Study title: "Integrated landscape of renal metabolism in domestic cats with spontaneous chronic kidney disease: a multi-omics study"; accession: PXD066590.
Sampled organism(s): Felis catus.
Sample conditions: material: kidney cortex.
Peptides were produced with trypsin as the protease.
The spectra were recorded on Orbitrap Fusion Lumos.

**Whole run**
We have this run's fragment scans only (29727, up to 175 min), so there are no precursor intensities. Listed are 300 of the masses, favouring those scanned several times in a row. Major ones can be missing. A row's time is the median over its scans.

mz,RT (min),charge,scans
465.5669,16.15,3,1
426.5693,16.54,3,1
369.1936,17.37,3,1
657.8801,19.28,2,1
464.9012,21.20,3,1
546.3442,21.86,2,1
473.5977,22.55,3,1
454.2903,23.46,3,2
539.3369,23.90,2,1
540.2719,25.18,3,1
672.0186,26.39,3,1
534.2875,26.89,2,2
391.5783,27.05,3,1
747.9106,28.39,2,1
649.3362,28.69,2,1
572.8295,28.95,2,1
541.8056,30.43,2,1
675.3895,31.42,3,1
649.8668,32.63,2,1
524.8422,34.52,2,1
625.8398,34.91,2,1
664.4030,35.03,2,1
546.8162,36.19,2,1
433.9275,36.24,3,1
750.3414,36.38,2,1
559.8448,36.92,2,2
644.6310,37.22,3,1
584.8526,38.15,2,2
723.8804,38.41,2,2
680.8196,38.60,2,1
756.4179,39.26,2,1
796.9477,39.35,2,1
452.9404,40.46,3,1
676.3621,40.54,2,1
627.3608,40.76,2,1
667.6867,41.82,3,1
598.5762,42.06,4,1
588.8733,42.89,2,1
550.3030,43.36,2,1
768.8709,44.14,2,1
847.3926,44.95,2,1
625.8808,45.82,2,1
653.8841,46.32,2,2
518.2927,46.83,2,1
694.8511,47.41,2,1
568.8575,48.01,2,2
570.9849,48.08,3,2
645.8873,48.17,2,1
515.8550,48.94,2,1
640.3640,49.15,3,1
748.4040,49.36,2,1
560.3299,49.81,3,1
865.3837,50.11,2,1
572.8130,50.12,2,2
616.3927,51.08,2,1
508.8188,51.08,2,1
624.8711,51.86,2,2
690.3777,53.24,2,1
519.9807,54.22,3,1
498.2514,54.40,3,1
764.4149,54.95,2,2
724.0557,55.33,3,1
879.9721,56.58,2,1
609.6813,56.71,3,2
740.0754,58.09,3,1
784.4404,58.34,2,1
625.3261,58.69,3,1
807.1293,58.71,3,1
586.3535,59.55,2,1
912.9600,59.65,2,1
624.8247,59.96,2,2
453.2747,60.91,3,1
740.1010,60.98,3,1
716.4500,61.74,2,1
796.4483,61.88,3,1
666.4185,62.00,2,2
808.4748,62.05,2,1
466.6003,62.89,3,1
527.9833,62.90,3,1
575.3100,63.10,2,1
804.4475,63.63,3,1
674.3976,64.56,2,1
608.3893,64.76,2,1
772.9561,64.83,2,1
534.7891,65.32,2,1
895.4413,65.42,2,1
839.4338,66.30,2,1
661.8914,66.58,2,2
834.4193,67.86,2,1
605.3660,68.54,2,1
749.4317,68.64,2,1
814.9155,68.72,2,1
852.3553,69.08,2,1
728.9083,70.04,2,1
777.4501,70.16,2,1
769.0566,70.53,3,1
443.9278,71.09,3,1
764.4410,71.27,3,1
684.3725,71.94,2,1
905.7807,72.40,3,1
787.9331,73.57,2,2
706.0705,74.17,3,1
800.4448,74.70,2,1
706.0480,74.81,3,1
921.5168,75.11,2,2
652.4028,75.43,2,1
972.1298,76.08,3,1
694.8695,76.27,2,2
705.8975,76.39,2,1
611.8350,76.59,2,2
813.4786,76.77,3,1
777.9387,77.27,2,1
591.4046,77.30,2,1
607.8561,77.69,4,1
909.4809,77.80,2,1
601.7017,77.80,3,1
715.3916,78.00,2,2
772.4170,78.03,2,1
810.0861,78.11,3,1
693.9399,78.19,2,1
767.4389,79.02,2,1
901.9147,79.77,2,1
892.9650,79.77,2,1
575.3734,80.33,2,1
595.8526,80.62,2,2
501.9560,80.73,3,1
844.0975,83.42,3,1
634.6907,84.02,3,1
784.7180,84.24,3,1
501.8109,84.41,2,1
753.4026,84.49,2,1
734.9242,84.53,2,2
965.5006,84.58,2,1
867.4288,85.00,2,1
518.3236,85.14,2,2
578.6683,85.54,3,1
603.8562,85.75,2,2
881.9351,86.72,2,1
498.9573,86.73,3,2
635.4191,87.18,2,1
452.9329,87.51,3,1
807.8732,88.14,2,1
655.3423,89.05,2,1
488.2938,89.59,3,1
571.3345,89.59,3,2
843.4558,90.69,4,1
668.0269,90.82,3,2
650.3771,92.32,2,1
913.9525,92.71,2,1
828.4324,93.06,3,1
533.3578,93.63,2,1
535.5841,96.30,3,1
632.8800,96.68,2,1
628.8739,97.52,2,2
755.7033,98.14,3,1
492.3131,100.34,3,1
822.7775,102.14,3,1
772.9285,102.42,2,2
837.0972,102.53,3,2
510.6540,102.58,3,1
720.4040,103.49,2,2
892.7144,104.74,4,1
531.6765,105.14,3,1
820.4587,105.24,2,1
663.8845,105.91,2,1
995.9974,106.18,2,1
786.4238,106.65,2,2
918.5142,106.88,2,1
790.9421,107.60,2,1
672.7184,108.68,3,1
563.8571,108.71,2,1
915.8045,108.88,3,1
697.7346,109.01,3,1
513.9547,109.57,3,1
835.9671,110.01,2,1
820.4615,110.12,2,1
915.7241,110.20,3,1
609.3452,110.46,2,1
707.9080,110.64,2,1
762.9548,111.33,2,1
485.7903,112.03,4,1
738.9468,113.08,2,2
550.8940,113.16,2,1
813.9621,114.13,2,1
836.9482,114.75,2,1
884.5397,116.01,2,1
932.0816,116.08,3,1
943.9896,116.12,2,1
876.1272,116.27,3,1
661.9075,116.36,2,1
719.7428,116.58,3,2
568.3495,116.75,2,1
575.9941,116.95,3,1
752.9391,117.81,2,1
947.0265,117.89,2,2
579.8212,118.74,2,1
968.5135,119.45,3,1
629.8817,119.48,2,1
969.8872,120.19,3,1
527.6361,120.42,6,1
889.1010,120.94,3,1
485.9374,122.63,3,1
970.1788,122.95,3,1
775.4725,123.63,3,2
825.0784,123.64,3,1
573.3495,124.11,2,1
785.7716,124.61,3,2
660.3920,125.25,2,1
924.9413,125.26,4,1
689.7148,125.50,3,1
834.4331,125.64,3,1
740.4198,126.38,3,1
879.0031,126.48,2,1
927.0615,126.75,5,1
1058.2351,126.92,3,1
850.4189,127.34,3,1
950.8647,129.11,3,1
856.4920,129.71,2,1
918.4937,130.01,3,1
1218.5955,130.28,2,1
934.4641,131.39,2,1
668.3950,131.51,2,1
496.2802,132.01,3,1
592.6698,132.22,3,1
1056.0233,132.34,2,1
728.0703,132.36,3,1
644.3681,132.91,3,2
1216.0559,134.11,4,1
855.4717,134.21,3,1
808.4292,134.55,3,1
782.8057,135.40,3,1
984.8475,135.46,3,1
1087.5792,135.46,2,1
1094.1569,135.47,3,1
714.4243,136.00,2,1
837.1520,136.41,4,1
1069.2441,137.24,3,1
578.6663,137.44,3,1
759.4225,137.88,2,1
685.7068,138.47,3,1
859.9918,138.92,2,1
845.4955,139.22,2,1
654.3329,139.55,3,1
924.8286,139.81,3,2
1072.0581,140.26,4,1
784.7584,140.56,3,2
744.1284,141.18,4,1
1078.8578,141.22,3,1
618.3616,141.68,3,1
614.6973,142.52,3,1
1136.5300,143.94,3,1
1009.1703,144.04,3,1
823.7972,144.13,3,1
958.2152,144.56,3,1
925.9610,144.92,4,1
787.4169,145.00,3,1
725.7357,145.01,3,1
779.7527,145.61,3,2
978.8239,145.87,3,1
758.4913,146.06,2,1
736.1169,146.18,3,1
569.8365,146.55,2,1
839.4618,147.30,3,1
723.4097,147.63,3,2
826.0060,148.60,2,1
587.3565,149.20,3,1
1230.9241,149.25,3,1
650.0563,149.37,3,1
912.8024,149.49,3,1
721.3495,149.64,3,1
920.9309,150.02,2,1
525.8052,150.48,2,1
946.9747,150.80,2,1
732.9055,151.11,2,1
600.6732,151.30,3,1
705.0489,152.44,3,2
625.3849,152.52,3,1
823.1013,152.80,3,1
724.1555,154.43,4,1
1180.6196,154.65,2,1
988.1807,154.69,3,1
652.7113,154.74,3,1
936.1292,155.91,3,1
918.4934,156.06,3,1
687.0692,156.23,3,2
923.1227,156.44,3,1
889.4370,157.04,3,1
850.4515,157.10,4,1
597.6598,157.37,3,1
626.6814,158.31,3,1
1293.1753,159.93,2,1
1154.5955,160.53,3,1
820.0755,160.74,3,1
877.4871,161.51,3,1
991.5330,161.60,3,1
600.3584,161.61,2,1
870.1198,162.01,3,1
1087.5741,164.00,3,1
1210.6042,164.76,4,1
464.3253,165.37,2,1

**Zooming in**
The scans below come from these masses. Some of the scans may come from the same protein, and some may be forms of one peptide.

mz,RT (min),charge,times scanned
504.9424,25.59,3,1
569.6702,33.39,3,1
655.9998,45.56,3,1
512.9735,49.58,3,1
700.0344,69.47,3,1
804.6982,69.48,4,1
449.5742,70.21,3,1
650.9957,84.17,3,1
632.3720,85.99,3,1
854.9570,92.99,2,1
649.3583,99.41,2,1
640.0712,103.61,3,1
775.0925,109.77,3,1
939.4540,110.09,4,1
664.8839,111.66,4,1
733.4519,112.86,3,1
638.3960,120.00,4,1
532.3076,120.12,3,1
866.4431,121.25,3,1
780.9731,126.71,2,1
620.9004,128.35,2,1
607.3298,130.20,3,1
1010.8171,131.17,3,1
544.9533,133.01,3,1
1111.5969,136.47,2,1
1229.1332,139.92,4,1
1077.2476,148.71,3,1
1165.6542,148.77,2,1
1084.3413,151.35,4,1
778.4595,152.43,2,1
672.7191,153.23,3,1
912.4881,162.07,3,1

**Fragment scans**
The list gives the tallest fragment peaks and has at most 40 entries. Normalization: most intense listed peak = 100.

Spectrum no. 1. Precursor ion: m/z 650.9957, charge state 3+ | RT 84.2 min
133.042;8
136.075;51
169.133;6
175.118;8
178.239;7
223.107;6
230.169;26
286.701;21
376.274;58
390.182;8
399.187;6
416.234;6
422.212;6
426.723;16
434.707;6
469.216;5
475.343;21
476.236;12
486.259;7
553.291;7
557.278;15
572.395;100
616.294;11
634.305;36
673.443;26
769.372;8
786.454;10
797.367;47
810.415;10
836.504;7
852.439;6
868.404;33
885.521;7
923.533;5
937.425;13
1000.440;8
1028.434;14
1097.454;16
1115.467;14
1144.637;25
Ions assigned:
m/z 133.042: imm(C(cam))
m/z 136.075: imm(Y)
m/z 230.169: whole tag
m/z 286.701: y3 2+
m/z 376.274: y1
m/z 475.343: y2
m/z 476.236: b2
m/z 572.395: y3
m/z 616.294: b4-H2O
m/z 634.305: b4
m/z 673.443: y4
m/z 769.372: a5
m/z 797.367: b5
m/z 836.504: y5
m/z 868.404: b6
m/z 923.533: y6
m/z 1000.440: a7
m/z 1028.434: b7
m/z 1097.454: b8-H2O
m/z 1115.467: b8
Rank 1: (+229.16)-MDGTYAC(+57.02)SYTPVK(+229.16) 0.99
Protein: Calponin-homology (CH) domain-containing protein (FLNB, A0ABI7YC43)

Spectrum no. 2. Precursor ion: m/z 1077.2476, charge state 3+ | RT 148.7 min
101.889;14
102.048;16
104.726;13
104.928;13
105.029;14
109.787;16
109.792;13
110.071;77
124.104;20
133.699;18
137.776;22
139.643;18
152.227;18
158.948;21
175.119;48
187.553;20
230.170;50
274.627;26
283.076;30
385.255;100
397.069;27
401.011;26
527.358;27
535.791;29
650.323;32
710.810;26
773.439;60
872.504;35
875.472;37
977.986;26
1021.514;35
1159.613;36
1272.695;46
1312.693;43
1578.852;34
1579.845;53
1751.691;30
Ions assigned:
m/z 110.071: imm(H)
m/z 175.119: y1
m/z 230.170: whole tag
m/z 385.255: y3
m/z 773.439: b5
m/z 872.504: b6
m/z 1159.613: b9
m/z 1272.695: b10
m/z 1578.852: y16
m/z 1579.845: y16 13C
Rank 1: (+229.16)-IGPFEVESALIEHPAVAEAAVVSSPDPIR 0.90
Protein: medium-chain acyl-CoA ligase (ACSM3, A0ABI7Z0V5)

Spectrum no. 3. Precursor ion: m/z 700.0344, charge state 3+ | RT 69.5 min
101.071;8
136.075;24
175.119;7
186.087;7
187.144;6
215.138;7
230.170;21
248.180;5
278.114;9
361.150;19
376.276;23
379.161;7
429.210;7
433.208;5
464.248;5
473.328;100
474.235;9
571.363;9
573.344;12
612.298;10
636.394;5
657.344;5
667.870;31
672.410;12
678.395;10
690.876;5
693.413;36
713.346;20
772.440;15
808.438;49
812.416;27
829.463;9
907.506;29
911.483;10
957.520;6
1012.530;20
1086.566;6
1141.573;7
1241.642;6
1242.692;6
Ions assigned:
m/z 101.071: imm(Q)
m/z 175.119: y1
m/z 230.170: whole tag
m/z 573.344: b3
m/z 612.298: y5
m/z 713.346: y6
m/z 772.440: b5
m/z 812.416: y7
m/z 829.463: b6
m/z 911.483: y8
m/z 957.520: b7
m/z 1012.530: y9
m/z 1086.566: b8
m/z 1141.573: y10
Rank 1: (+229.16)-ELTQAGQETVVTGWGHR 0.99
Protein: Vitamin K-dependent protein C (PROC, A0ABI7YVW3)

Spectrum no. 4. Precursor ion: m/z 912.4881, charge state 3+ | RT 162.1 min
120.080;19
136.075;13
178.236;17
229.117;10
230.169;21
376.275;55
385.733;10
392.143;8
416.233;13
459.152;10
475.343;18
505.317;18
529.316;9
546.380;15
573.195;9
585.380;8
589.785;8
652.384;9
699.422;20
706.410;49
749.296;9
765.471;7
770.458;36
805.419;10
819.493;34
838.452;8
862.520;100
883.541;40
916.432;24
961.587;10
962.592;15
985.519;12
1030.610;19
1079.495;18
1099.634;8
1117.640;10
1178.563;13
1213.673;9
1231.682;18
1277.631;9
Ions assigned:
m/z 120.080: imm(F)
m/z 230.169: whole tag
m/z 376.275: y1
m/z 459.152: internal PMDD
m/z 475.343: y2
m/z 546.380: y3
m/z 573.195: internal PMDDN
m/z 585.380: b3
m/z 699.422: b4
m/z 706.410: y4
m/z 770.458: b5
m/z 819.493: y5
m/z 883.541: b6
m/z 1030.610: b7
m/z 1099.634: b8-H2O
m/z 1117.640: b8
m/z 1213.673: b9-H2O
m/z 1231.682: b9
Rank 1: (+229.16)-ELLNALFSNPMDDNLIC(+57.02)AVK(+229.16) 0.99
Protein: MIF4G domain-containing protein (PAIP1, A0ABI7ZJK7)

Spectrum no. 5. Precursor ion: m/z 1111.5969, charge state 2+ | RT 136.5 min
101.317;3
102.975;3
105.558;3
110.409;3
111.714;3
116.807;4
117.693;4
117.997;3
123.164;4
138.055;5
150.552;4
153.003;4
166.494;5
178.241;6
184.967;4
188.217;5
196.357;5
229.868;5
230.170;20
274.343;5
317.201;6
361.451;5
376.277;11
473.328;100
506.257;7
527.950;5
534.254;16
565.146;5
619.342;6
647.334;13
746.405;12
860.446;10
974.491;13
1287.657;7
Ions assigned:
m/z 230.170: whole tag
m/z 317.201: b1
m/z 376.277: y1
m/z 473.328: y2
m/z 506.257: a3
m/z 534.254: b3
m/z 619.342: a4
m/z 647.334: b4
m/z 746.405: b5
m/z 860.446: b6
m/z 974.491: b7
m/z 1287.657: b10
Rank 1: (+229.16)-SGC(+57.02)IVNNLAEFTVDPK(+229.16) 0.99
Protein: Calponin-homology (CH) domain-containing protein (FLNB, A0ABI7YC43)

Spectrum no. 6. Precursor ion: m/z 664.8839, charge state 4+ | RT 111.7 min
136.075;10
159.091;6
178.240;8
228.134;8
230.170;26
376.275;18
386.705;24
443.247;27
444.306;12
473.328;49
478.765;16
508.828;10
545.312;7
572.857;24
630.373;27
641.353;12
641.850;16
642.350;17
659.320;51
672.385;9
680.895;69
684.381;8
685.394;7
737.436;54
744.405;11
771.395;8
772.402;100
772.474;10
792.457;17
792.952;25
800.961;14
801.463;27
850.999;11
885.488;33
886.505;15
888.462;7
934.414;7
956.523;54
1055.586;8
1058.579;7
Ions assigned:
m/z 228.134: internal VQ
m/z 230.170: whole tag
m/z 376.275: y1
m/z 444.306: y4 2+
m/z 473.328: y2
m/z 508.828: y5 2+
m/z 572.857: y6 2+
m/z 630.373: y7 2+
m/z 659.320: b5
m/z 672.385: y8-NH3 2+
m/z 680.895: y8 2+
m/z 737.436: y9 2+
m/z 744.405: a6
m/z 772.402: b6
m/z 792.457: y10-H2O 2+
m/z 792.952: y10-NH3 2+
m/z 801.463: y10 2+
m/z 850.999: y11 2+
m/z 885.488: b7
m/z 956.523: b8
m/z 1055.586: b9
Rank 1: (+229.16)-DAGEGLLAVQITDQEGK(+229.16)PK(+229.16) 0.99
Protein: Calponin-homology (CH) domain-containing protein (FLNB, A0ABI7YC43)

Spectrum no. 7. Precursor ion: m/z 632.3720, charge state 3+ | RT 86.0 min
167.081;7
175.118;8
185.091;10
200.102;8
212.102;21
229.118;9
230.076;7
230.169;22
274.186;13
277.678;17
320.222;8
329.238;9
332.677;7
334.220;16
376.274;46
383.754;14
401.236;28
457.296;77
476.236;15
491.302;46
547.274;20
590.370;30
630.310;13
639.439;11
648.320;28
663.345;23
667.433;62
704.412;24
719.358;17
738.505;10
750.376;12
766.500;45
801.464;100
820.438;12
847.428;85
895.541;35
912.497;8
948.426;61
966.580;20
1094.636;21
Ions assigned:
m/z 200.102: internal AQ
m/z 212.102: internal PN
m/z 229.118: internal VE
m/z 230.169: whole tag
m/z 329.238: b1
m/z 376.274: y1
m/z 401.236: y5 2+
m/z 457.296: b2
m/z 491.302: y2
m/z 590.370: y3
m/z 639.439: a4
m/z 667.433: b4
m/z 704.412: y4
m/z 738.505: a5
m/z 766.500: b5
m/z 801.464: y5
m/z 895.541: b6
m/z 912.497: y6-NH3
m/z 966.580: b7
m/z 1094.636: b8
Rank 1: (+229.16)-VQPLVEAQPNVDK(+229.16) 0.99
Protein: 2-oxoglutarate dehydrogenase complex component E1 (OGDH, A0ABI7XT75)

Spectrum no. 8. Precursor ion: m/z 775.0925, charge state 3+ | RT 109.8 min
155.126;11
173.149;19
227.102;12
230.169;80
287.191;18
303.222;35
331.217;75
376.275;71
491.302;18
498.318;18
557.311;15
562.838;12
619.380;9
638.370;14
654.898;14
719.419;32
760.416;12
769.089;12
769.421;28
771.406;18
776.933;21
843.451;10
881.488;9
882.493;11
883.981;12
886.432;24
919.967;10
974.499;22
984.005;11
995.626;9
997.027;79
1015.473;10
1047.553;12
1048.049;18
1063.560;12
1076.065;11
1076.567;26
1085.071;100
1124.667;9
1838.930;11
Ions assigned:
m/z 227.102: internal PE
m/z 230.169: whole tag
m/z 303.222: a1
m/z 331.217: b1
m/z 376.275: y1
m/z 491.302: y2
m/z 498.318: y4 2+
m/z 557.311: b3
m/z 562.838: y5 2+
m/z 619.380: y6 2+
m/z 638.370: y3
m/z 654.898: y7 2+
m/z 719.419: y8 2+
m/z 769.089: precursor-H2O 3+
m/z 769.421: precursor-NH3 3+
m/z 771.406: b5
m/z 776.933: y9 2+
m/z 843.451: b11 2+
m/z 883.981: y11 2+
m/z 886.432: b6
m/z 974.499: b13 2+
m/z 995.626: y4
m/z 997.027: y13 2+
m/z 1015.473: b7
m/z 1124.667: y5
Rank 1: (+229.16)-TPEVDDEALEK(+229.16)FDK(+229.16) 0.99
Protein: Beta-lactoglobulin (LGB, P02754, Bos taurus), a common contaminant

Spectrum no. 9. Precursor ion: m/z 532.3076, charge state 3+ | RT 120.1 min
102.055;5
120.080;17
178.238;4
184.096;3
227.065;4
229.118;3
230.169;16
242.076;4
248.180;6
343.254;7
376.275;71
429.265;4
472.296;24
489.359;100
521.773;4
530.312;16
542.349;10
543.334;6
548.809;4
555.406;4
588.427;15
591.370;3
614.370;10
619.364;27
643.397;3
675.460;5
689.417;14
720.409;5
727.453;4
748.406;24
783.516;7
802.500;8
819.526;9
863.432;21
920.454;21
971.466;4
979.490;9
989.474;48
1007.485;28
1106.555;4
Ions assigned:
m/z 102.055: imm(E)
m/z 120.080: imm(F)
m/z 230.169: whole tag
m/z 343.254: b1
m/z 376.275: y1
m/z 472.296: b2
m/z 489.359: y2
m/z 588.427: y3
m/z 591.370: a3
m/z 619.364: b3
m/z 675.460: y4
m/z 720.409: a4
m/z 748.406: b4
m/z 863.432: b5
m/z 920.454: b6
m/z 979.490: a7
m/z 989.474: b7-H2O
m/z 1007.485: b7
m/z 1106.555: b8
Rank 1: (+229.16)-LEFEDGSVLK(+229.16) 0.99
Protein: Ubiquitin carboxyl-terminal hydrolase (UCHL1, A0ABI7ZPN9)

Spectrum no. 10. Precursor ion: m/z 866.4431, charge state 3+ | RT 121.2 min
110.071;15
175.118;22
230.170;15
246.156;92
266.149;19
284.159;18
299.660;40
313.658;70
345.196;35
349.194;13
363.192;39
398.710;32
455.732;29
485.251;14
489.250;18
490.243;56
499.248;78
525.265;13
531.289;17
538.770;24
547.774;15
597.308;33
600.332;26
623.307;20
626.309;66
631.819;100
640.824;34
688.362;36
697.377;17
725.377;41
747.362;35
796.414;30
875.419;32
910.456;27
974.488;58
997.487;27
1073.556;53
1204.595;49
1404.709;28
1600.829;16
Ions assigned:
m/z 110.071: imm(H)
m/z 175.118: y1
m/z 230.170: whole tag
m/z 246.156: y2
m/z 266.149: y5 2+
m/z 284.159: internal SPV
m/z 313.658: b4 2+
m/z 345.196: b1
m/z 363.192: b5 2+
m/z 398.710: b6 2+
m/z 455.732: b7 2+
m/z 489.250: b3
m/z 490.243: b8-H2O 2+
m/z 499.248: b8 2+
m/z 531.289: y5
m/z 538.770: b9-H2O 2+
m/z 547.774: b9 2+
m/z 597.308: b10 2+
m/z 626.309: b4
m/z 631.819: b11-H2O 2+
m/z 640.824: b11 2+
m/z 688.362: b12-H2O 2+
m/z 697.377: a5
m/z 725.377: b5
m/z 747.362: y7
m/z 796.414: b6
m/z 875.419: y8
m/z 910.456: b7
m/z 974.488: y9
m/z 997.487: b8
m/z 1073.556: y10
m/z 1204.595: y11
m/z 1404.709: y13
m/z 1600.829: y15
Rank 1: (+229.16)-N(+0.98)GSHVANSPVSIMVVQSEIGDAR 0.99
Protein: Calponin-homology (CH) domain-containing protein (FLNB, A0ABI7YC43)

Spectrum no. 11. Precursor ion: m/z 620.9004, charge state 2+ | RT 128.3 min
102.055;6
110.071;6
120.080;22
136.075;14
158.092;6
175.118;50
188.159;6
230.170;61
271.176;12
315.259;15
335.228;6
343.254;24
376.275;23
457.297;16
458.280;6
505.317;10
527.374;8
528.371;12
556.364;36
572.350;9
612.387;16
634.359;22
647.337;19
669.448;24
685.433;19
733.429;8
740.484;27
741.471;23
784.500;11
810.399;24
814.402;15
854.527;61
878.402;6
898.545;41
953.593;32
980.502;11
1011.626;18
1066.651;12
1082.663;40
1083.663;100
Ions assigned:
m/z 158.092: y1-NH3
m/z 175.118: y1
m/z 230.170: whole tag
m/z 271.176: y2-NH3
m/z 315.259: a1
m/z 343.254: b1
m/z 457.297: b2
m/z 528.371: a3
m/z 556.364: b3
m/z 572.350: y5
m/z 612.387: precursor-NH3 2+
m/z 669.448: b4
m/z 685.433: y6
m/z 740.484: b5
m/z 784.500: y7
m/z 854.527: b6
m/z 898.545: y8
m/z 953.593: b7
Rank 1: (+229.16)-LNVLANVIR 0.99
Protein: 2-oxoglutarate dehydrogenase complex component E1 (OGDH, A0ABI7XT75)

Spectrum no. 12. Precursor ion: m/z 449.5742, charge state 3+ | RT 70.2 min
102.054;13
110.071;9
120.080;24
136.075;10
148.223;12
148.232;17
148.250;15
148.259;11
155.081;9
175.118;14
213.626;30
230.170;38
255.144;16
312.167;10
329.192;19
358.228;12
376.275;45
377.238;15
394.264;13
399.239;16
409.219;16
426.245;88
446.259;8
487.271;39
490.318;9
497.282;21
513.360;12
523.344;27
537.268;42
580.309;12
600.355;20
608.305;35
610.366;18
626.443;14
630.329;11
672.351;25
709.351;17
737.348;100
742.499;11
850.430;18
Ions assigned:
m/z 102.054: imm(E)
m/z 120.080: imm(F)
m/z 155.081: internal PG
m/z 175.118: y1
m/z 213.626: y4 2+
m/z 230.170: whole tag
m/z 255.144: y2-NH3
m/z 312.167: y3-NH3
m/z 329.192: y3
m/z 377.238: b1
m/z 409.219: y4-NH3
m/z 426.245: y4
m/z 497.282: y5
m/z 537.268: b2
m/z 580.309: a3
m/z 608.305: b3
m/z 610.366: y6
m/z 709.351: a4
m/z 737.348: b4
m/z 850.430: b5
Rank 1: (+229.16)-FC(+57.02)AELAPGPR 0.99
Protein: UDP-N-acetylglucosamine pyrophosphorylase 1 like 1 (UAP1L1, A0ABI7Z7D8)

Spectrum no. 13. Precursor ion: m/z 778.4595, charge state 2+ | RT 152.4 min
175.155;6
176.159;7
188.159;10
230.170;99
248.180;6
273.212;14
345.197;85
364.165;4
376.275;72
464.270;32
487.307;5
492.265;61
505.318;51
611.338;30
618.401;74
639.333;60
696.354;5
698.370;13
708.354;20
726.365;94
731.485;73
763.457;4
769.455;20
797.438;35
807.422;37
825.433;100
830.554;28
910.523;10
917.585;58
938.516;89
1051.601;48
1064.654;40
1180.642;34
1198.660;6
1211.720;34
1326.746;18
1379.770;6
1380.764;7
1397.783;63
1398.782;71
Ions assigned:
m/z 230.170: whole tag
m/z 345.197: b1
m/z 376.275: y1
m/z 464.270: a2
m/z 487.307: y2-H2O
m/z 492.265: b2
m/z 505.318: y2
m/z 611.338: a3
m/z 618.401: y3
m/z 639.333: b3
m/z 698.370: a4
m/z 708.354: b4-H2O
m/z 726.365: b4
m/z 731.485: y4
m/z 769.455: precursor-H2O 2+
m/z 797.438: a5
m/z 807.422: b5-H2O
m/z 825.433: b5
m/z 830.554: y5
m/z 910.523: a6
m/z 917.585: y6
m/z 938.516: b6
m/z 1051.601: b7
m/z 1064.654: y7
m/z 1180.642: b8
m/z 1211.720: y8
Rank 1: (+229.16)-DFFSVILEK(+229.16) 0.99
Protein: DSBA-like thioredoxin domain-containing protein (GSTK1, A0ABI7Y9V5)

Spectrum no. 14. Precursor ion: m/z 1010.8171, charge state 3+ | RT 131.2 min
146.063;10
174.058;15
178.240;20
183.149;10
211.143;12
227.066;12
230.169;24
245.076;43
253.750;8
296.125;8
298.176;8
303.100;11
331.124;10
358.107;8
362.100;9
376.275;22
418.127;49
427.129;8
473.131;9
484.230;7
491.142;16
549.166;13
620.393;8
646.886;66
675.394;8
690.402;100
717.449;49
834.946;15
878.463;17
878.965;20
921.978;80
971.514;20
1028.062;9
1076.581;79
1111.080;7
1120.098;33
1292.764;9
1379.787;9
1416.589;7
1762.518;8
Ions assigned:
m/z 146.063: a1
m/z 174.058: b1
m/z 183.149: internal PL-CO
m/z 211.143: internal PL
m/z 227.066: internal ED-H2O
m/z 230.169: whole tag
m/z 245.076: internal ED
m/z 298.176: internal SPL
m/z 303.100: b2
m/z 331.124: internal DQS
m/z 362.100: internal DMD
m/z 376.275: y1
m/z 418.127: b3
m/z 491.142: internal EDMD
m/z 549.166: b4
m/z 620.393: y3
m/z 646.886: y9 2+
m/z 690.402: y10 2+
m/z 717.449: y4
m/z 834.946: y13 2+
m/z 878.463: y14 2+
m/z 878.965: y14 2+ 13C
m/z 921.978: y15 2+
m/z 971.514: y16 2+
m/z 1028.062: y17 2+
m/z 1076.581: y18 2+
m/z 1120.098: y19 2+
m/z 1292.764: y9
m/z 1379.787: y10
Rank 1: (+42.01)-MEDMDQSPLVSSSSDSPPRPQPPFK(+229.16) 0.99
Protein: Reticulon (RTN4, A0ABI7VS56)

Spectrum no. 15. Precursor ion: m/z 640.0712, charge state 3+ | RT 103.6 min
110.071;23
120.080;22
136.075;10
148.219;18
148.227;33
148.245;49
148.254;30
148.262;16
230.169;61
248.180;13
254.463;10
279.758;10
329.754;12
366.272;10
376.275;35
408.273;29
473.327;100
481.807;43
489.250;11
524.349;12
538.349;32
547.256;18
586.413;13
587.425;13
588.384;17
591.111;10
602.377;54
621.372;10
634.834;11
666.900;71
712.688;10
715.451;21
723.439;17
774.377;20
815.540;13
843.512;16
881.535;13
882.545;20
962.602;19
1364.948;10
Ions assigned:
m/z 120.080: imm(F)
m/z 230.169: whole tag
m/z 376.275: y1
m/z 408.273: b3 2+
m/z 473.327: y2
m/z 481.807: b4 2+
m/z 538.349: b5 2+
m/z 586.413: y3
m/z 587.425: b1
m/z 602.377: b6 2+
m/z 666.900: b7 2+
m/z 715.451: y4
m/z 723.439: b8 2+
m/z 815.540: b3
m/z 843.512: y5
m/z 962.602: b4
Rank 1: (+229.16)-K(+229.16)VEFIQELPK(+229.16) 0.99
Protein: medium-chain acyl-CoA ligase (ACSM3, A0ABI7Z0V5)

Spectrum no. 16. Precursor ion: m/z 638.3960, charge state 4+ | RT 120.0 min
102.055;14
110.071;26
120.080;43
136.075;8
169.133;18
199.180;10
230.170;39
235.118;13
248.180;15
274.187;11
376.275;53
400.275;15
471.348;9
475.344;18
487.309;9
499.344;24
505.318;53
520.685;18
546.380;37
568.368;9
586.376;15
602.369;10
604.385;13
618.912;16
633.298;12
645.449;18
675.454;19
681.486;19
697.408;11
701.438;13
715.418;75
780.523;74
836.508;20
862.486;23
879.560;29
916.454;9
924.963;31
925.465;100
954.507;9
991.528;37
Ions assigned:
m/z 102.055: imm(E)
m/z 110.071: imm(H)
m/z 120.080: imm(F)
m/z 230.170: whole tag
m/z 235.118: internal PH
m/z 376.275: y1
m/z 400.275: b2
m/z 471.348: a3
m/z 475.344: y2
m/z 499.344: b3
m/z 520.685: y10 3+
m/z 546.380: y3
m/z 568.368: b4-H2O
m/z 586.376: b4
m/z 618.912: y7 2+
m/z 645.449: y4
m/z 675.454: y8 2+
m/z 681.486: internal PLLK(+229.16)
m/z 697.408: b5-H2O
m/z 715.418: b5
m/z 780.523: y10 2+
m/z 836.508: b11 2+
m/z 862.486: b6
m/z 879.560: y6
m/z 991.528: b7
Rank 1: (+229.16)-AVVSEFEPLLK(+229.16)PHVAVK(+229.16) 0.99
Protein: UDP-N-acetylglucosamine pyrophosphorylase 1 like 1 (UAP1L1, A0ABI7Z7D8)

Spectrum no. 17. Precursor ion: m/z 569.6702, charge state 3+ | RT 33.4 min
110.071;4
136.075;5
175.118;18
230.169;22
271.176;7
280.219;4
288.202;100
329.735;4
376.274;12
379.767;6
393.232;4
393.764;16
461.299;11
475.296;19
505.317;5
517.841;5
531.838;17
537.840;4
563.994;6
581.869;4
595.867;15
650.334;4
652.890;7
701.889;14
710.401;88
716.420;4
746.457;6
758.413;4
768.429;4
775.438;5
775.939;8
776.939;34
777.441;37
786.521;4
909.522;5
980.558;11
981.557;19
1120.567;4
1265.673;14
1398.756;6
Ions assigned:
m/z 136.075: imm(Y)
m/z 175.118: y1
m/z 230.169: whole tag
m/z 271.176: y2-NH3
m/z 288.202: y2
m/z 329.735: b2 2+
m/z 393.764: b3 2+
m/z 475.296: b4 2+
m/z 531.838: b5 2+
m/z 563.994: precursor-NH3 3+
m/z 595.867: b6 2+
m/z 652.890: b7 2+
m/z 701.889: b8-NH3 2+
m/z 710.401: b8 2+
m/z 758.413: y6
m/z 786.521: b3
m/z 1120.567: y9
Rank 1: (+229.16)-K(+229.16)AQYLQNDIR 0.99
Protein: DSBA-like thioredoxin domain-containing protein (GSTK1, A0ABI7Y9V5)

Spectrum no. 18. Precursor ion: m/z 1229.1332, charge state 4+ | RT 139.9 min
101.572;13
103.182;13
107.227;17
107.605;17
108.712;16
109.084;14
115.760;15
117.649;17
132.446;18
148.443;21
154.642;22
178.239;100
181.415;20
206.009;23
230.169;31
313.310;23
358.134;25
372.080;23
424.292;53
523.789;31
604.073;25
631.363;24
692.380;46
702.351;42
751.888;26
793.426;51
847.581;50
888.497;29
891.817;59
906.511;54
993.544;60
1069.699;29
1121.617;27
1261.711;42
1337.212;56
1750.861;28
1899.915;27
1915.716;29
Ions assigned:
m/z 230.169: whole tag
m/z 358.134: internal GQGD
m/z 424.292: y3 2+
m/z 631.363: y7 2+
m/z 692.380: b4
m/z 793.426: b5
m/z 847.581: y3
m/z 888.497: b6-H2O
m/z 891.817: y18 3+
m/z 906.511: b6
m/z 993.544: b7
m/z 1121.617: b9
m/z 1261.711: y7
m/z 1337.212: y18 2+
m/z 1750.861: b15
Rank 1: (+229.16)-FTVDTISAGQGDVMVFVEDPEGNK(+229.16)EEAQVTPDSDK(+229.16)NK(+229.16) 0.90
Protein: Calponin-homology (CH) domain-containing protein (FLNB, A0ABI7YC43)

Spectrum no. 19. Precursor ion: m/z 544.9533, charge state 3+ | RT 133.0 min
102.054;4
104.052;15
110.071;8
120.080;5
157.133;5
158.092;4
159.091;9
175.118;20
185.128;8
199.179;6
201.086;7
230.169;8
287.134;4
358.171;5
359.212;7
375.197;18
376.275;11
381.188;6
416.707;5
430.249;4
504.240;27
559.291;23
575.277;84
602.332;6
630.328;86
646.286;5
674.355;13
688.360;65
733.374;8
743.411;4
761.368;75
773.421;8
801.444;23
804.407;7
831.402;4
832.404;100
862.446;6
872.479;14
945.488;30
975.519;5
Ions assigned:
m/z 102.054: imm(E)
m/z 104.052: imm(M)
m/z 157.133: internal AL-CO
m/z 158.092: y1-NH3
m/z 175.118: y1
m/z 185.128: internal AL
m/z 201.086: internal AE
m/z 230.169: whole tag
m/z 287.134: y2-NH3
m/z 358.171: y3-NH3
m/z 359.212: b1
m/z 375.197: y3
m/z 430.249: b2
m/z 504.240: y4
m/z 559.291: b3
m/z 575.277: y5
m/z 602.332: a4
m/z 630.328: b4
m/z 688.360: y6
m/z 733.374: a5
m/z 761.368: b5
m/z 801.444: y7
m/z 804.407: a6
m/z 832.404: b6
m/z 872.479: y8
m/z 945.488: b7
Rank 1: (+229.16)-EAEAMALLAEAER 0.99
Protein: NSF attachment protein alpha (NAPA, A0ABI8AB29)

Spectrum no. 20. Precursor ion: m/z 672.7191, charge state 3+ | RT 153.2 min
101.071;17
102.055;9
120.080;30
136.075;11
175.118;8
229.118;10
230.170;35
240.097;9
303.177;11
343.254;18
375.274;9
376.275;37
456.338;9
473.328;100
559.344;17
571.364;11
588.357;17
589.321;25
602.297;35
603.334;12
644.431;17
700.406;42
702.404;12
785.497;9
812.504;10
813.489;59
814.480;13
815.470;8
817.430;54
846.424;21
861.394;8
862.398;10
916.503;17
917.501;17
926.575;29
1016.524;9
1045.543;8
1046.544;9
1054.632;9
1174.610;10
Ions assigned:
m/z 101.071: imm(Q)
m/z 102.055: imm(E)
m/z 229.118: internal LD
m/z 230.170: whole tag
m/z 343.254: b1
m/z 376.275: y1
m/z 456.338: b2
m/z 473.328: y2
m/z 571.364: b3
m/z 588.357: y3
m/z 700.406: b4
m/z 785.497: a5
m/z 813.489: b5
m/z 926.575: b6
m/z 1054.632: b7
Rank 1: (+229.16)-ILDELLQTC(+57.02)IDPK(+229.16) 0.99
Protein: von Willebrand factor (VWF, A0ABI7ZWC1)

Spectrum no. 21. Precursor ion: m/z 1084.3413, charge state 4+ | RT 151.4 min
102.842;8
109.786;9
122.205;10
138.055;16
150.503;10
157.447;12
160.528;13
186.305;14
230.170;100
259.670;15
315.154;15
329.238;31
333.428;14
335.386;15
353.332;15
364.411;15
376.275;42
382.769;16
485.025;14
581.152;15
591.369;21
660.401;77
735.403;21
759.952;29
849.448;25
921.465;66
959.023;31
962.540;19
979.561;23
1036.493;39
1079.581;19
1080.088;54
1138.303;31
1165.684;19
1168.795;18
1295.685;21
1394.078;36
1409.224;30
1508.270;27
Ions assigned:
m/z 230.170: whole tag
m/z 329.238: b1
m/z 376.275: y1
m/z 591.369: b3
m/z 660.401: b7 2+
m/z 735.403: y4
m/z 849.448: b5
m/z 921.465: y6
m/z 962.540: b6
m/z 1036.493: y7
m/z 1079.581: b15 2+
m/z 1080.088: y14-NH3 2+
m/z 1138.303: b23 3+
m/z 1295.685: y18 2+
Rank 1: (+229.16)-VYVEELK(+229.16)PTPEGDLEILLQK(+229.16)WEN(+0.98)GEC(+57.02)AQK(+229.16) as its M+1 isotope 0.90
Protein: Beta-lactoglobulin (LGB, P02754, Bos taurus), a common contaminant

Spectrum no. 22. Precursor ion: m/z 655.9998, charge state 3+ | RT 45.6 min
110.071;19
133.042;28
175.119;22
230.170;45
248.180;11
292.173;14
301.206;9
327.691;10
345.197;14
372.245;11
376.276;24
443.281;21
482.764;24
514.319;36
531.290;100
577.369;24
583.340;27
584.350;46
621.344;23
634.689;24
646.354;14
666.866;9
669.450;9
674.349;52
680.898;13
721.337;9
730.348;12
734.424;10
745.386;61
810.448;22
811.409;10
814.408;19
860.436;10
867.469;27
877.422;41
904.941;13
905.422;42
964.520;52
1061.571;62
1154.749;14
Ions assigned:
m/z 133.042: imm(C(cam))
m/z 175.119: y1
m/z 230.170: whole tag
m/z 301.206: b1
m/z 372.245: b2
m/z 443.281: b3
m/z 482.764: y10 2+
m/z 514.319: b4
m/z 531.290: y11 2+
m/z 584.350: y6
m/z 646.354: a5
m/z 674.349: b5
m/z 745.386: b6
m/z 810.448: y8
m/z 867.469: y9
m/z 877.422: a7
m/z 905.422: b7
m/z 964.520: y10
m/z 1061.571: y11
Rank 1: (+229.16)-AAAAC(+57.02)AC(+57.02)PPGPEPGLAAR 0.99
Protein: UDP-N-acetylglucosamine pyrophosphorylase 1 like 1 (UAP1L1, A0ABI7Z7D8)

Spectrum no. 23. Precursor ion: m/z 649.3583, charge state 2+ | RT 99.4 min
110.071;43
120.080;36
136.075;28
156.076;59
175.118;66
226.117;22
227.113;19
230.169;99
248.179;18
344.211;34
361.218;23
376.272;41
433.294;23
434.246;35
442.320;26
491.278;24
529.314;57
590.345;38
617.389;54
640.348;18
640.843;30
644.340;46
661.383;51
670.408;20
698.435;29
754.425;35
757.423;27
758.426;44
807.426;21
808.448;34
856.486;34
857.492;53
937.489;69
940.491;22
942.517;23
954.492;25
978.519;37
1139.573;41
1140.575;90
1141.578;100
Ions assigned:
m/z 120.080: imm(F)
m/z 175.118: y1
m/z 230.169: whole tag
m/z 344.211: b1
m/z 361.218: y3
m/z 491.278: b2
m/z 590.345: b3
m/z 640.348: precursor-H2O 2+
m/z 640.843: precursor-NH3 2+
m/z 661.383: b4
m/z 807.426: y7
m/z 808.448: b5
m/z 937.489: b6
m/z 954.492: y8
Rank 1: (+229.16)-NFVAFEVSR 0.99
Protein: UDP-N-acetylglucosamine pyrophosphorylase 1 like 1 (UAP1L1, A0ABI7Z7D8)

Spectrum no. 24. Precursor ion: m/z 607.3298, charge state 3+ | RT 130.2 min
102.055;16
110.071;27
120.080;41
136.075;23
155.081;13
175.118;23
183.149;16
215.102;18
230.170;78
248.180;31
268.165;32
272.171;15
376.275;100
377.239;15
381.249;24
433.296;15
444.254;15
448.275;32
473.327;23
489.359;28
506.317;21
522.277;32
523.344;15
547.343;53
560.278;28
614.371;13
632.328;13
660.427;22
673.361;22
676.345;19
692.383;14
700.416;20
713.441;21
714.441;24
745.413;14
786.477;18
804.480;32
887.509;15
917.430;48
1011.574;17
Ions assigned:
m/z 102.055: imm(E)
m/z 120.080: imm(F)
m/z 175.118: y1
m/z 230.170: whole tag
m/z 448.275: b2
m/z 547.343: b3
m/z 560.278: y4
m/z 660.427: b4
m/z 673.361: y5
m/z 786.477: b6-H2O
m/z 804.480: b6
m/z 917.430: y7
Rank 1: (+229.16)-AFVLSGVDELEQQR 0.98
Protein: von Willebrand factor (VWF, A0ABI7ZWC1)

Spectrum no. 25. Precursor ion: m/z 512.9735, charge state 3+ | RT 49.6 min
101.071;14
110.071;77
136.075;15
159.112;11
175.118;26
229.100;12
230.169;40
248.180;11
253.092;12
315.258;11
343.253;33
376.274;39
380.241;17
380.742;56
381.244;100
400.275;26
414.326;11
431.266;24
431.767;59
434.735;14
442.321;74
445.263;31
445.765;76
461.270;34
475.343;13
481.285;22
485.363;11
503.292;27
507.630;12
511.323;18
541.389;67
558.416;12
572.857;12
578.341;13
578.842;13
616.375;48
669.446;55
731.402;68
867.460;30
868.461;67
Ions assigned:
m/z 101.071: imm(Q)
m/z 110.071: imm(H)
m/z 175.118: y1
m/z 230.169: whole tag
m/z 253.092: internal HD
m/z 315.258: a1
m/z 343.253: b1
m/z 414.326: a2
m/z 434.735: y7 2+
m/z 442.321: b2
m/z 461.270: b6 2+
m/z 503.292: y4
m/z 541.389: b3
m/z 616.375: y5
m/z 669.446: b4
m/z 731.402: y6
m/z 868.461: y7
Rank 1: (+229.16)-LVVQHDINTLR 0.99
Protein: RAN binding protein 2 (RANBP2, A0ABI7W1R7)

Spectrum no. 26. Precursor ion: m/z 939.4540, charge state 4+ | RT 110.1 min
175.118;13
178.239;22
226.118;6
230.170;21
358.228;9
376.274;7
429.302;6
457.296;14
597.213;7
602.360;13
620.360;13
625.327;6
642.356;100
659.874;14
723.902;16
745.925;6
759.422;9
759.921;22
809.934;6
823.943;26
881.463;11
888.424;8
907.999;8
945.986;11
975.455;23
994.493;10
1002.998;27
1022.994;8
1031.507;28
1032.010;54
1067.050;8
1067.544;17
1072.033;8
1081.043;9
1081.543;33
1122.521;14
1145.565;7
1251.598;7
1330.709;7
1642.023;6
Ions assigned:
m/z 175.118: y1
m/z 226.118: internal PQ
m/z 230.170: whole tag
m/z 358.228: b2
m/z 429.302: a3
m/z 457.296: b3
m/z 602.360: b7 2+
m/z 620.360: b4
m/z 625.327: y5-NH3
m/z 642.356: y5
m/z 659.874: b8 2+
m/z 723.902: b9 2+
m/z 759.422: b10 2+
m/z 823.943: b11 2+
m/z 888.424: y7
m/z 975.455: y8
m/z 994.493: b14-NH3 2+
m/z 1002.998: b14 2+
m/z 1022.994: b15-NH3 2+
m/z 1031.507: b15 2+
m/z 1032.010: b15 2+ 13C
m/z 1072.033: b16-H2O 2+
m/z 1081.043: b16 2+
m/z 1122.521: y9
Rank 1: (+229.16)-AGVYPEK(+229.16)DQAENEDGVQENTFSMDPQLER 0.99
Protein: dynamin GTPase (DNM2, A0ABI8ALH0)

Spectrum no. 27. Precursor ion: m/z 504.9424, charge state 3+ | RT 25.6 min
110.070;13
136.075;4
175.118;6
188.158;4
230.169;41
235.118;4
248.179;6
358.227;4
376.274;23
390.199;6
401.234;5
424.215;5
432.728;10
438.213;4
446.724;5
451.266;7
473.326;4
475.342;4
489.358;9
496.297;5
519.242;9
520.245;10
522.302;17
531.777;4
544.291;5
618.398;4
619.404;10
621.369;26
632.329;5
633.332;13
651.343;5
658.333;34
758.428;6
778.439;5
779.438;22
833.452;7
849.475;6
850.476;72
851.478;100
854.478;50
Ions assigned:
m/z 110.070: imm(H)
m/z 136.075: imm(Y)
m/z 175.118: y1
m/z 230.169: whole tag
m/z 358.227: b1
m/z 438.213: b6-NH3 2+
m/z 446.724: b6 2+
m/z 451.266: y3
m/z 522.302: y4
m/z 531.777: b8 2+
m/z 544.291: b3
m/z 621.369: y5
m/z 658.333: b4
m/z 758.428: y6
Rank 1: (+229.16)-QEGNPHVALYR 0.99
Protein: Hypoxia up-regulated protein 1 (HYOU1, A0ABI7ZPE1)

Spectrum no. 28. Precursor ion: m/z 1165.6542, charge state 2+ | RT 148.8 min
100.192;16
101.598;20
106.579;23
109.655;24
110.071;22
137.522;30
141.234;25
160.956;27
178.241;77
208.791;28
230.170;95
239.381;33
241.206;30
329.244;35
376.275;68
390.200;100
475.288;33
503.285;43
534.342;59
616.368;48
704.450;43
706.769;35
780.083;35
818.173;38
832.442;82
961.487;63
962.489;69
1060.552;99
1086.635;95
Ions assigned:
m/z 230.170: whole tag
m/z 376.275: y1
m/z 390.200: b1
m/z 475.288: a2
m/z 503.285: b2
m/z 534.342: y3
m/z 616.368: b3
m/z 704.450: y5
m/z 832.442: b5
m/z 961.487: b6
m/z 962.489: b6 13C
m/z 1060.552: b7
m/z 1086.635: y9
Rank 1: (+229.16)-C(+57.02)IITDEVLAPAVDAVASK(+229.16) 0.99
Protein: medium-chain acyl-CoA ligase (ACSM3, A0ABI7Z0V5)

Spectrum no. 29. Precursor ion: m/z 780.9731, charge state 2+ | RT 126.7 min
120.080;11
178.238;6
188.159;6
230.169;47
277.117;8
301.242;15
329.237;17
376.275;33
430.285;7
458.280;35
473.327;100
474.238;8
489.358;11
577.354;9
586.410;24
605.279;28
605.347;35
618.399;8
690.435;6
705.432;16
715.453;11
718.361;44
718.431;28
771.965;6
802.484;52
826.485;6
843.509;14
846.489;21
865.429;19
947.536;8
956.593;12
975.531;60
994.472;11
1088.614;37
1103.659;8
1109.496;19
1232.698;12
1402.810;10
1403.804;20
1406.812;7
Relative to scan 15, this peptide measures about 357.26 Da lighter. The peaks in common include scan 15's y1, y2, y3, y4 and y5. Moved by the same mass: scan 15's b3 to 458.280 (b2 here), b4 to 605.347 (b3 here).
Ions assigned:
m/z 120.080: imm(F)
m/z 230.169: whole tag
m/z 277.117: internal EF
m/z 301.242: a1
m/z 329.237: b1
m/z 376.275: y1
m/z 430.285: a2
m/z 458.280: b2
m/z 473.327: y2
m/z 577.354: a3
m/z 586.410: y3
m/z 605.347: b3
m/z 690.435: a4
m/z 715.453: y4
m/z 718.431: b4
m/z 771.965: precursor-H2O 2+
m/z 826.485: y5-NH3
m/z 843.509: y5
m/z 846.489: b5
m/z 947.536: a6
m/z 956.593: y6
m/z 975.531: b6
m/z 1088.614: b7
m/z 1103.659: y7
m/z 1232.698: y8
Rank 1: (+229.16)-VEFIQELPK(+229.16) 0.99
Protein: medium-chain acyl-CoA ligase (ACSM3, A0ABI7Z0V5)

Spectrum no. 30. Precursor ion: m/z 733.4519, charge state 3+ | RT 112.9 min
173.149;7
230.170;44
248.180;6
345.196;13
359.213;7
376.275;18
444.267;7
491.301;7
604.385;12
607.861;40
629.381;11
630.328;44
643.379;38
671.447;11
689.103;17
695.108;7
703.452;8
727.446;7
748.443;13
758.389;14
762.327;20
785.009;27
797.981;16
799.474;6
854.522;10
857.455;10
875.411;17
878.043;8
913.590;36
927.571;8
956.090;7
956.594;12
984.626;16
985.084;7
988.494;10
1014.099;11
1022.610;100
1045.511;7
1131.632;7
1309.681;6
Ions assigned:
m/z 230.170: whole tag
m/z 345.196: b1
m/z 444.267: b2
m/z 491.301: y2
m/z 604.385: y3
m/z 607.861: b7 2+
m/z 630.328: b4
m/z 643.379: b8 2+
m/z 671.447: y8 2+
m/z 703.452: y4
m/z 727.446: precursor-H2O 3+
m/z 748.443: b10 2+
m/z 758.389: b5
m/z 785.009: y10 2+
m/z 797.981: b11 2+
m/z 854.522: b12 2+
m/z 857.455: b6
m/z 878.043: y12 2+
m/z 913.590: y6
m/z 927.571: y13 2+
m/z 984.626: y7
Rank 1: (+229.16)-DVADQVK(+229.16)APLVLK(+229.16)D 0.99
Protein: DJ-1/PfpI domain-containing protein (PARK7, A0ABI7ZWL6)

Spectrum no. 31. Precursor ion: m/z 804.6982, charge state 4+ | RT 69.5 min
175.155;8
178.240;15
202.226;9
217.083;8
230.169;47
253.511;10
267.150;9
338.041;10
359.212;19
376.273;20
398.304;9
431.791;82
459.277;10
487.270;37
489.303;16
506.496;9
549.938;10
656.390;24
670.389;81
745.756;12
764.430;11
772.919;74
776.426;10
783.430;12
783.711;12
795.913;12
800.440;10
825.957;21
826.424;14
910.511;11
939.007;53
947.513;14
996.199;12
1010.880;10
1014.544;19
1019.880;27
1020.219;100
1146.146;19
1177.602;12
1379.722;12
Ions assigned:
m/z 230.169: whole tag
m/z 359.212: b1
m/z 376.273: y1
m/z 431.791: y3 2+
m/z 459.277: a2
m/z 487.270: b2
m/z 489.303: y4 2+
m/z 670.389: b8 2+
m/z 764.430: y14 3+
m/z 776.426: y9 2+
m/z 783.430: b10 2+
m/z 800.440: precursor-NH3 4+
m/z 825.957: y10 2+
m/z 826.424: b5
m/z 910.511: y18 3+
m/z 939.007: y12 2+
m/z 947.513: b19 3+
m/z 1146.146: y14 2+
m/z 1177.602: b17 2+
Rank 1: (+229.16)-EQPQNVGK(+229.16)PEVAC(+57.02)TLEDK(+229.16)EK(+229.16) 0.99
Protein: Transcription elongation factor A protein-like 4 (TCEAL4, A0ABI7Z2L5)

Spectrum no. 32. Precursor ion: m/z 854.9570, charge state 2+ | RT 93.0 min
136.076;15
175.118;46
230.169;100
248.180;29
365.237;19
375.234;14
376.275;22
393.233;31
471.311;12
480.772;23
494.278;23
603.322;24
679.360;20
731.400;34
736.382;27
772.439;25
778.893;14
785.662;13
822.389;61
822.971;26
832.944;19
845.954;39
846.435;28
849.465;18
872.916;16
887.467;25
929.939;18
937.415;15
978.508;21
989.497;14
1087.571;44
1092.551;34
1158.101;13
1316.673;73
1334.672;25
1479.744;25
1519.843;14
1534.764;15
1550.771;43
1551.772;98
Ions assigned:
m/z 136.076: imm(Y)
m/z 175.118: y1
m/z 230.169: whole tag
m/z 365.237: a1
m/z 375.234: y3
m/z 393.233: b1
m/z 494.278: b2
m/z 679.360: b4
m/z 731.400: y6
m/z 736.382: b5
m/z 845.954: precursor-H2O 2+
m/z 846.435: precursor-NH3 2+
m/z 849.465: b6
m/z 978.508: b7
m/z 1087.571: y10
m/z 1092.551: b8
m/z 1316.673: y12
m/z 1334.672: b10
Rank 1: (+229.16)-YTQGGLENLELSR 0.99
Protein: ER membrane protein complex subunit 2 (EMC2, A0ABI7WE82)

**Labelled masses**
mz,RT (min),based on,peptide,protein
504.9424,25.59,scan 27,(+229.16)-QEGNPHVALYR,HYOU1
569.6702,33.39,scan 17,(+229.16)-K(+229.16)AQYLQNDIR,GSTK1
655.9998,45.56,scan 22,(+229.16)-AAAAC(+57.02)AC(+57.02)PPGPEPGLAAR,UAP1L1
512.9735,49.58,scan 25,(+229.16)-LVVQHDINTLR,RANBP2
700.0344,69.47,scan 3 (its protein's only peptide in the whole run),(+229.16)-ELTQAGQETVVTGWGHR,PROC (rests on one peptide)
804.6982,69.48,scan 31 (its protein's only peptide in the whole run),(+229.16)-EQPQNVGK(+229.16)PEVAC(+57.02)TLEDK(+229.16)EK(+229.16),TCEAL4 (rests on one peptide)
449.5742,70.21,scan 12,(+229.16)-FC(+57.02)AELAPGPR,UAP1L1
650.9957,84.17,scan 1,(+229.16)-MDGTYAC(+57.02)SYTPVK(+229.16),FLNB
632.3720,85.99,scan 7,(+229.16)-VQPLVEAQPNVDK(+229.16),OGDH
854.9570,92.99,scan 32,(+229.16)-YTQGGLENLELSR,EMC2
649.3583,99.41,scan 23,(+229.16)-NFVAFEVSR,UAP1L1
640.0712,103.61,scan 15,(+229.16)-K(+229.16)VEFIQELPK(+229.16),ACSM3
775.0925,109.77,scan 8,(+229.16)-TPEVDDEALEK(+229.16)FDK(+229.16),"LGB of Bos taurus, a contaminant"
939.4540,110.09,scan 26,(+229.16)-AGVYPEK(+229.16)DQAENEDGVQENTFSMDPQLER,DNM2
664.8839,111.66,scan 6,(+229.16)-DAGEGLLAVQITDQEGK(+229.16)PK(+229.16),FLNB
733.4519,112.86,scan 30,(+229.16)-DVADQVK(+229.16)APLVLK(+229.16)D,PARK7
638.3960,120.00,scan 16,(+229.16)-AVVSEFEPLLK(+229.16)PHVAVK(+229.16),UAP1L1
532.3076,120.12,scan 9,(+229.16)-LEFEDGSVLK(+229.16),UCHL1
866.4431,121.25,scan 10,(+229.16)-N(+0.98)GSHVANSPVSIMVVQSEIGDAR,FLNB
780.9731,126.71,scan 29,(+229.16)-VEFIQELPK(+229.16),ACSM3
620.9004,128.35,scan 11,(+229.16)-LNVLANVIR,OGDH
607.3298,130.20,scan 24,(+229.16)-AFVLSGVDELEQQR,VWF
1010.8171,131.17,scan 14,(+42.01)-MEDMDQSPLVSSSSDSPPRPQPPFK(+229.16),RTN4
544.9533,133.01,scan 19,(+229.16)-EAEAMALLAEAER,NAPA
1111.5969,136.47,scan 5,(+229.16)-SGC(+57.02)IVNNLAEFTVDPK(+229.16),FLNB
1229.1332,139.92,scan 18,(+229.16)-FTVDTISAGQGDVMVFVEDPEGNK(+229.16)EEAQVTPDSDK(+229.16)NK(+229.16),FLNB
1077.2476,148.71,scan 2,(+229.16)-IGPFEVESALIEHPAVAEAAVVSSPDPIR,ACSM3
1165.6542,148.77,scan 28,(+229.16)-C(+57.02)IITDEVLAPAVDAVASK(+229.16),ACSM3
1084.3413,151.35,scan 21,(+229.16)-VYVEELK(+229.16)PTPEGDLEILLQK(+229.16)WEN(+0.98)GEC(+57.02)AQK(+229.16) as its M+1 isotope,"LGB of Bos taurus, a contaminant"
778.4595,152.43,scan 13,(+229.16)-DFFSVILEK(+229.16),GSTK1
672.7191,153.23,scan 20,(+229.16)-ILDELLQTC(+57.02)IDPK(+229.16),VWF
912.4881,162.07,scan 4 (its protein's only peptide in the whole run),(+229.16)-ELLNALFSNPMDDNLIC(+57.02)AVK(+229.16),PAIP1 (rests on one peptide)

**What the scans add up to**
- Scans 1, 5, 6, 10 and 18: 5 peptides of Calponin-homology (CH) domain-containing protein (FLNB, A0ABI7YC43). These scans cover residues 277-313, 658-673, 700-712, 1577-1595 and 2012-2034 of its 2633 residues.
- Scans 2, 15, 28 and 29: 4 peptides of medium-chain acyl-CoA ligase (ACSM3, A0ABI7Z0V5). These scans cover residues 170-187, 488-516 and 558-567 of its 586 residues.
- Scans 7 and 11: 2 peptides of 2-oxoglutarate dehydrogenase complex component E1 (OGDH, A0ABI7XT75). These scans cover residues 121-133 and 326-334 of its 1034 residues.
- Scans 8 and 21: 2 peptides of Beta-lactoglobulin (LGB, P02754, Bos taurus), a common contaminant. These scans cover residues 57-85 and 141-154 of its 178 residues.
- Scans 12, 16, 22 and 23: 4 peptides of UDP-N-acetylglucosamine pyrophosphorylase 1 like 1 (UAP1L1, A0ABI7Z7D8). These scans cover residues 22-31, 53-70, 343-359 and 394-402 of its 469 residues.
- Scans 13 and 17: 2 peptides of DSBA-like thioredoxin domain-containing protein (GSTK1, A0ABI7Y9V5). These scans cover residues 62-71 and 86-94 of its 437 residues.
- Scans 20 and 24: 2 peptides of von Willebrand factor (VWF, A0ABI7ZWC1). These scans cover residues 1253-1265 and 1508-1521 of its 2884 residues.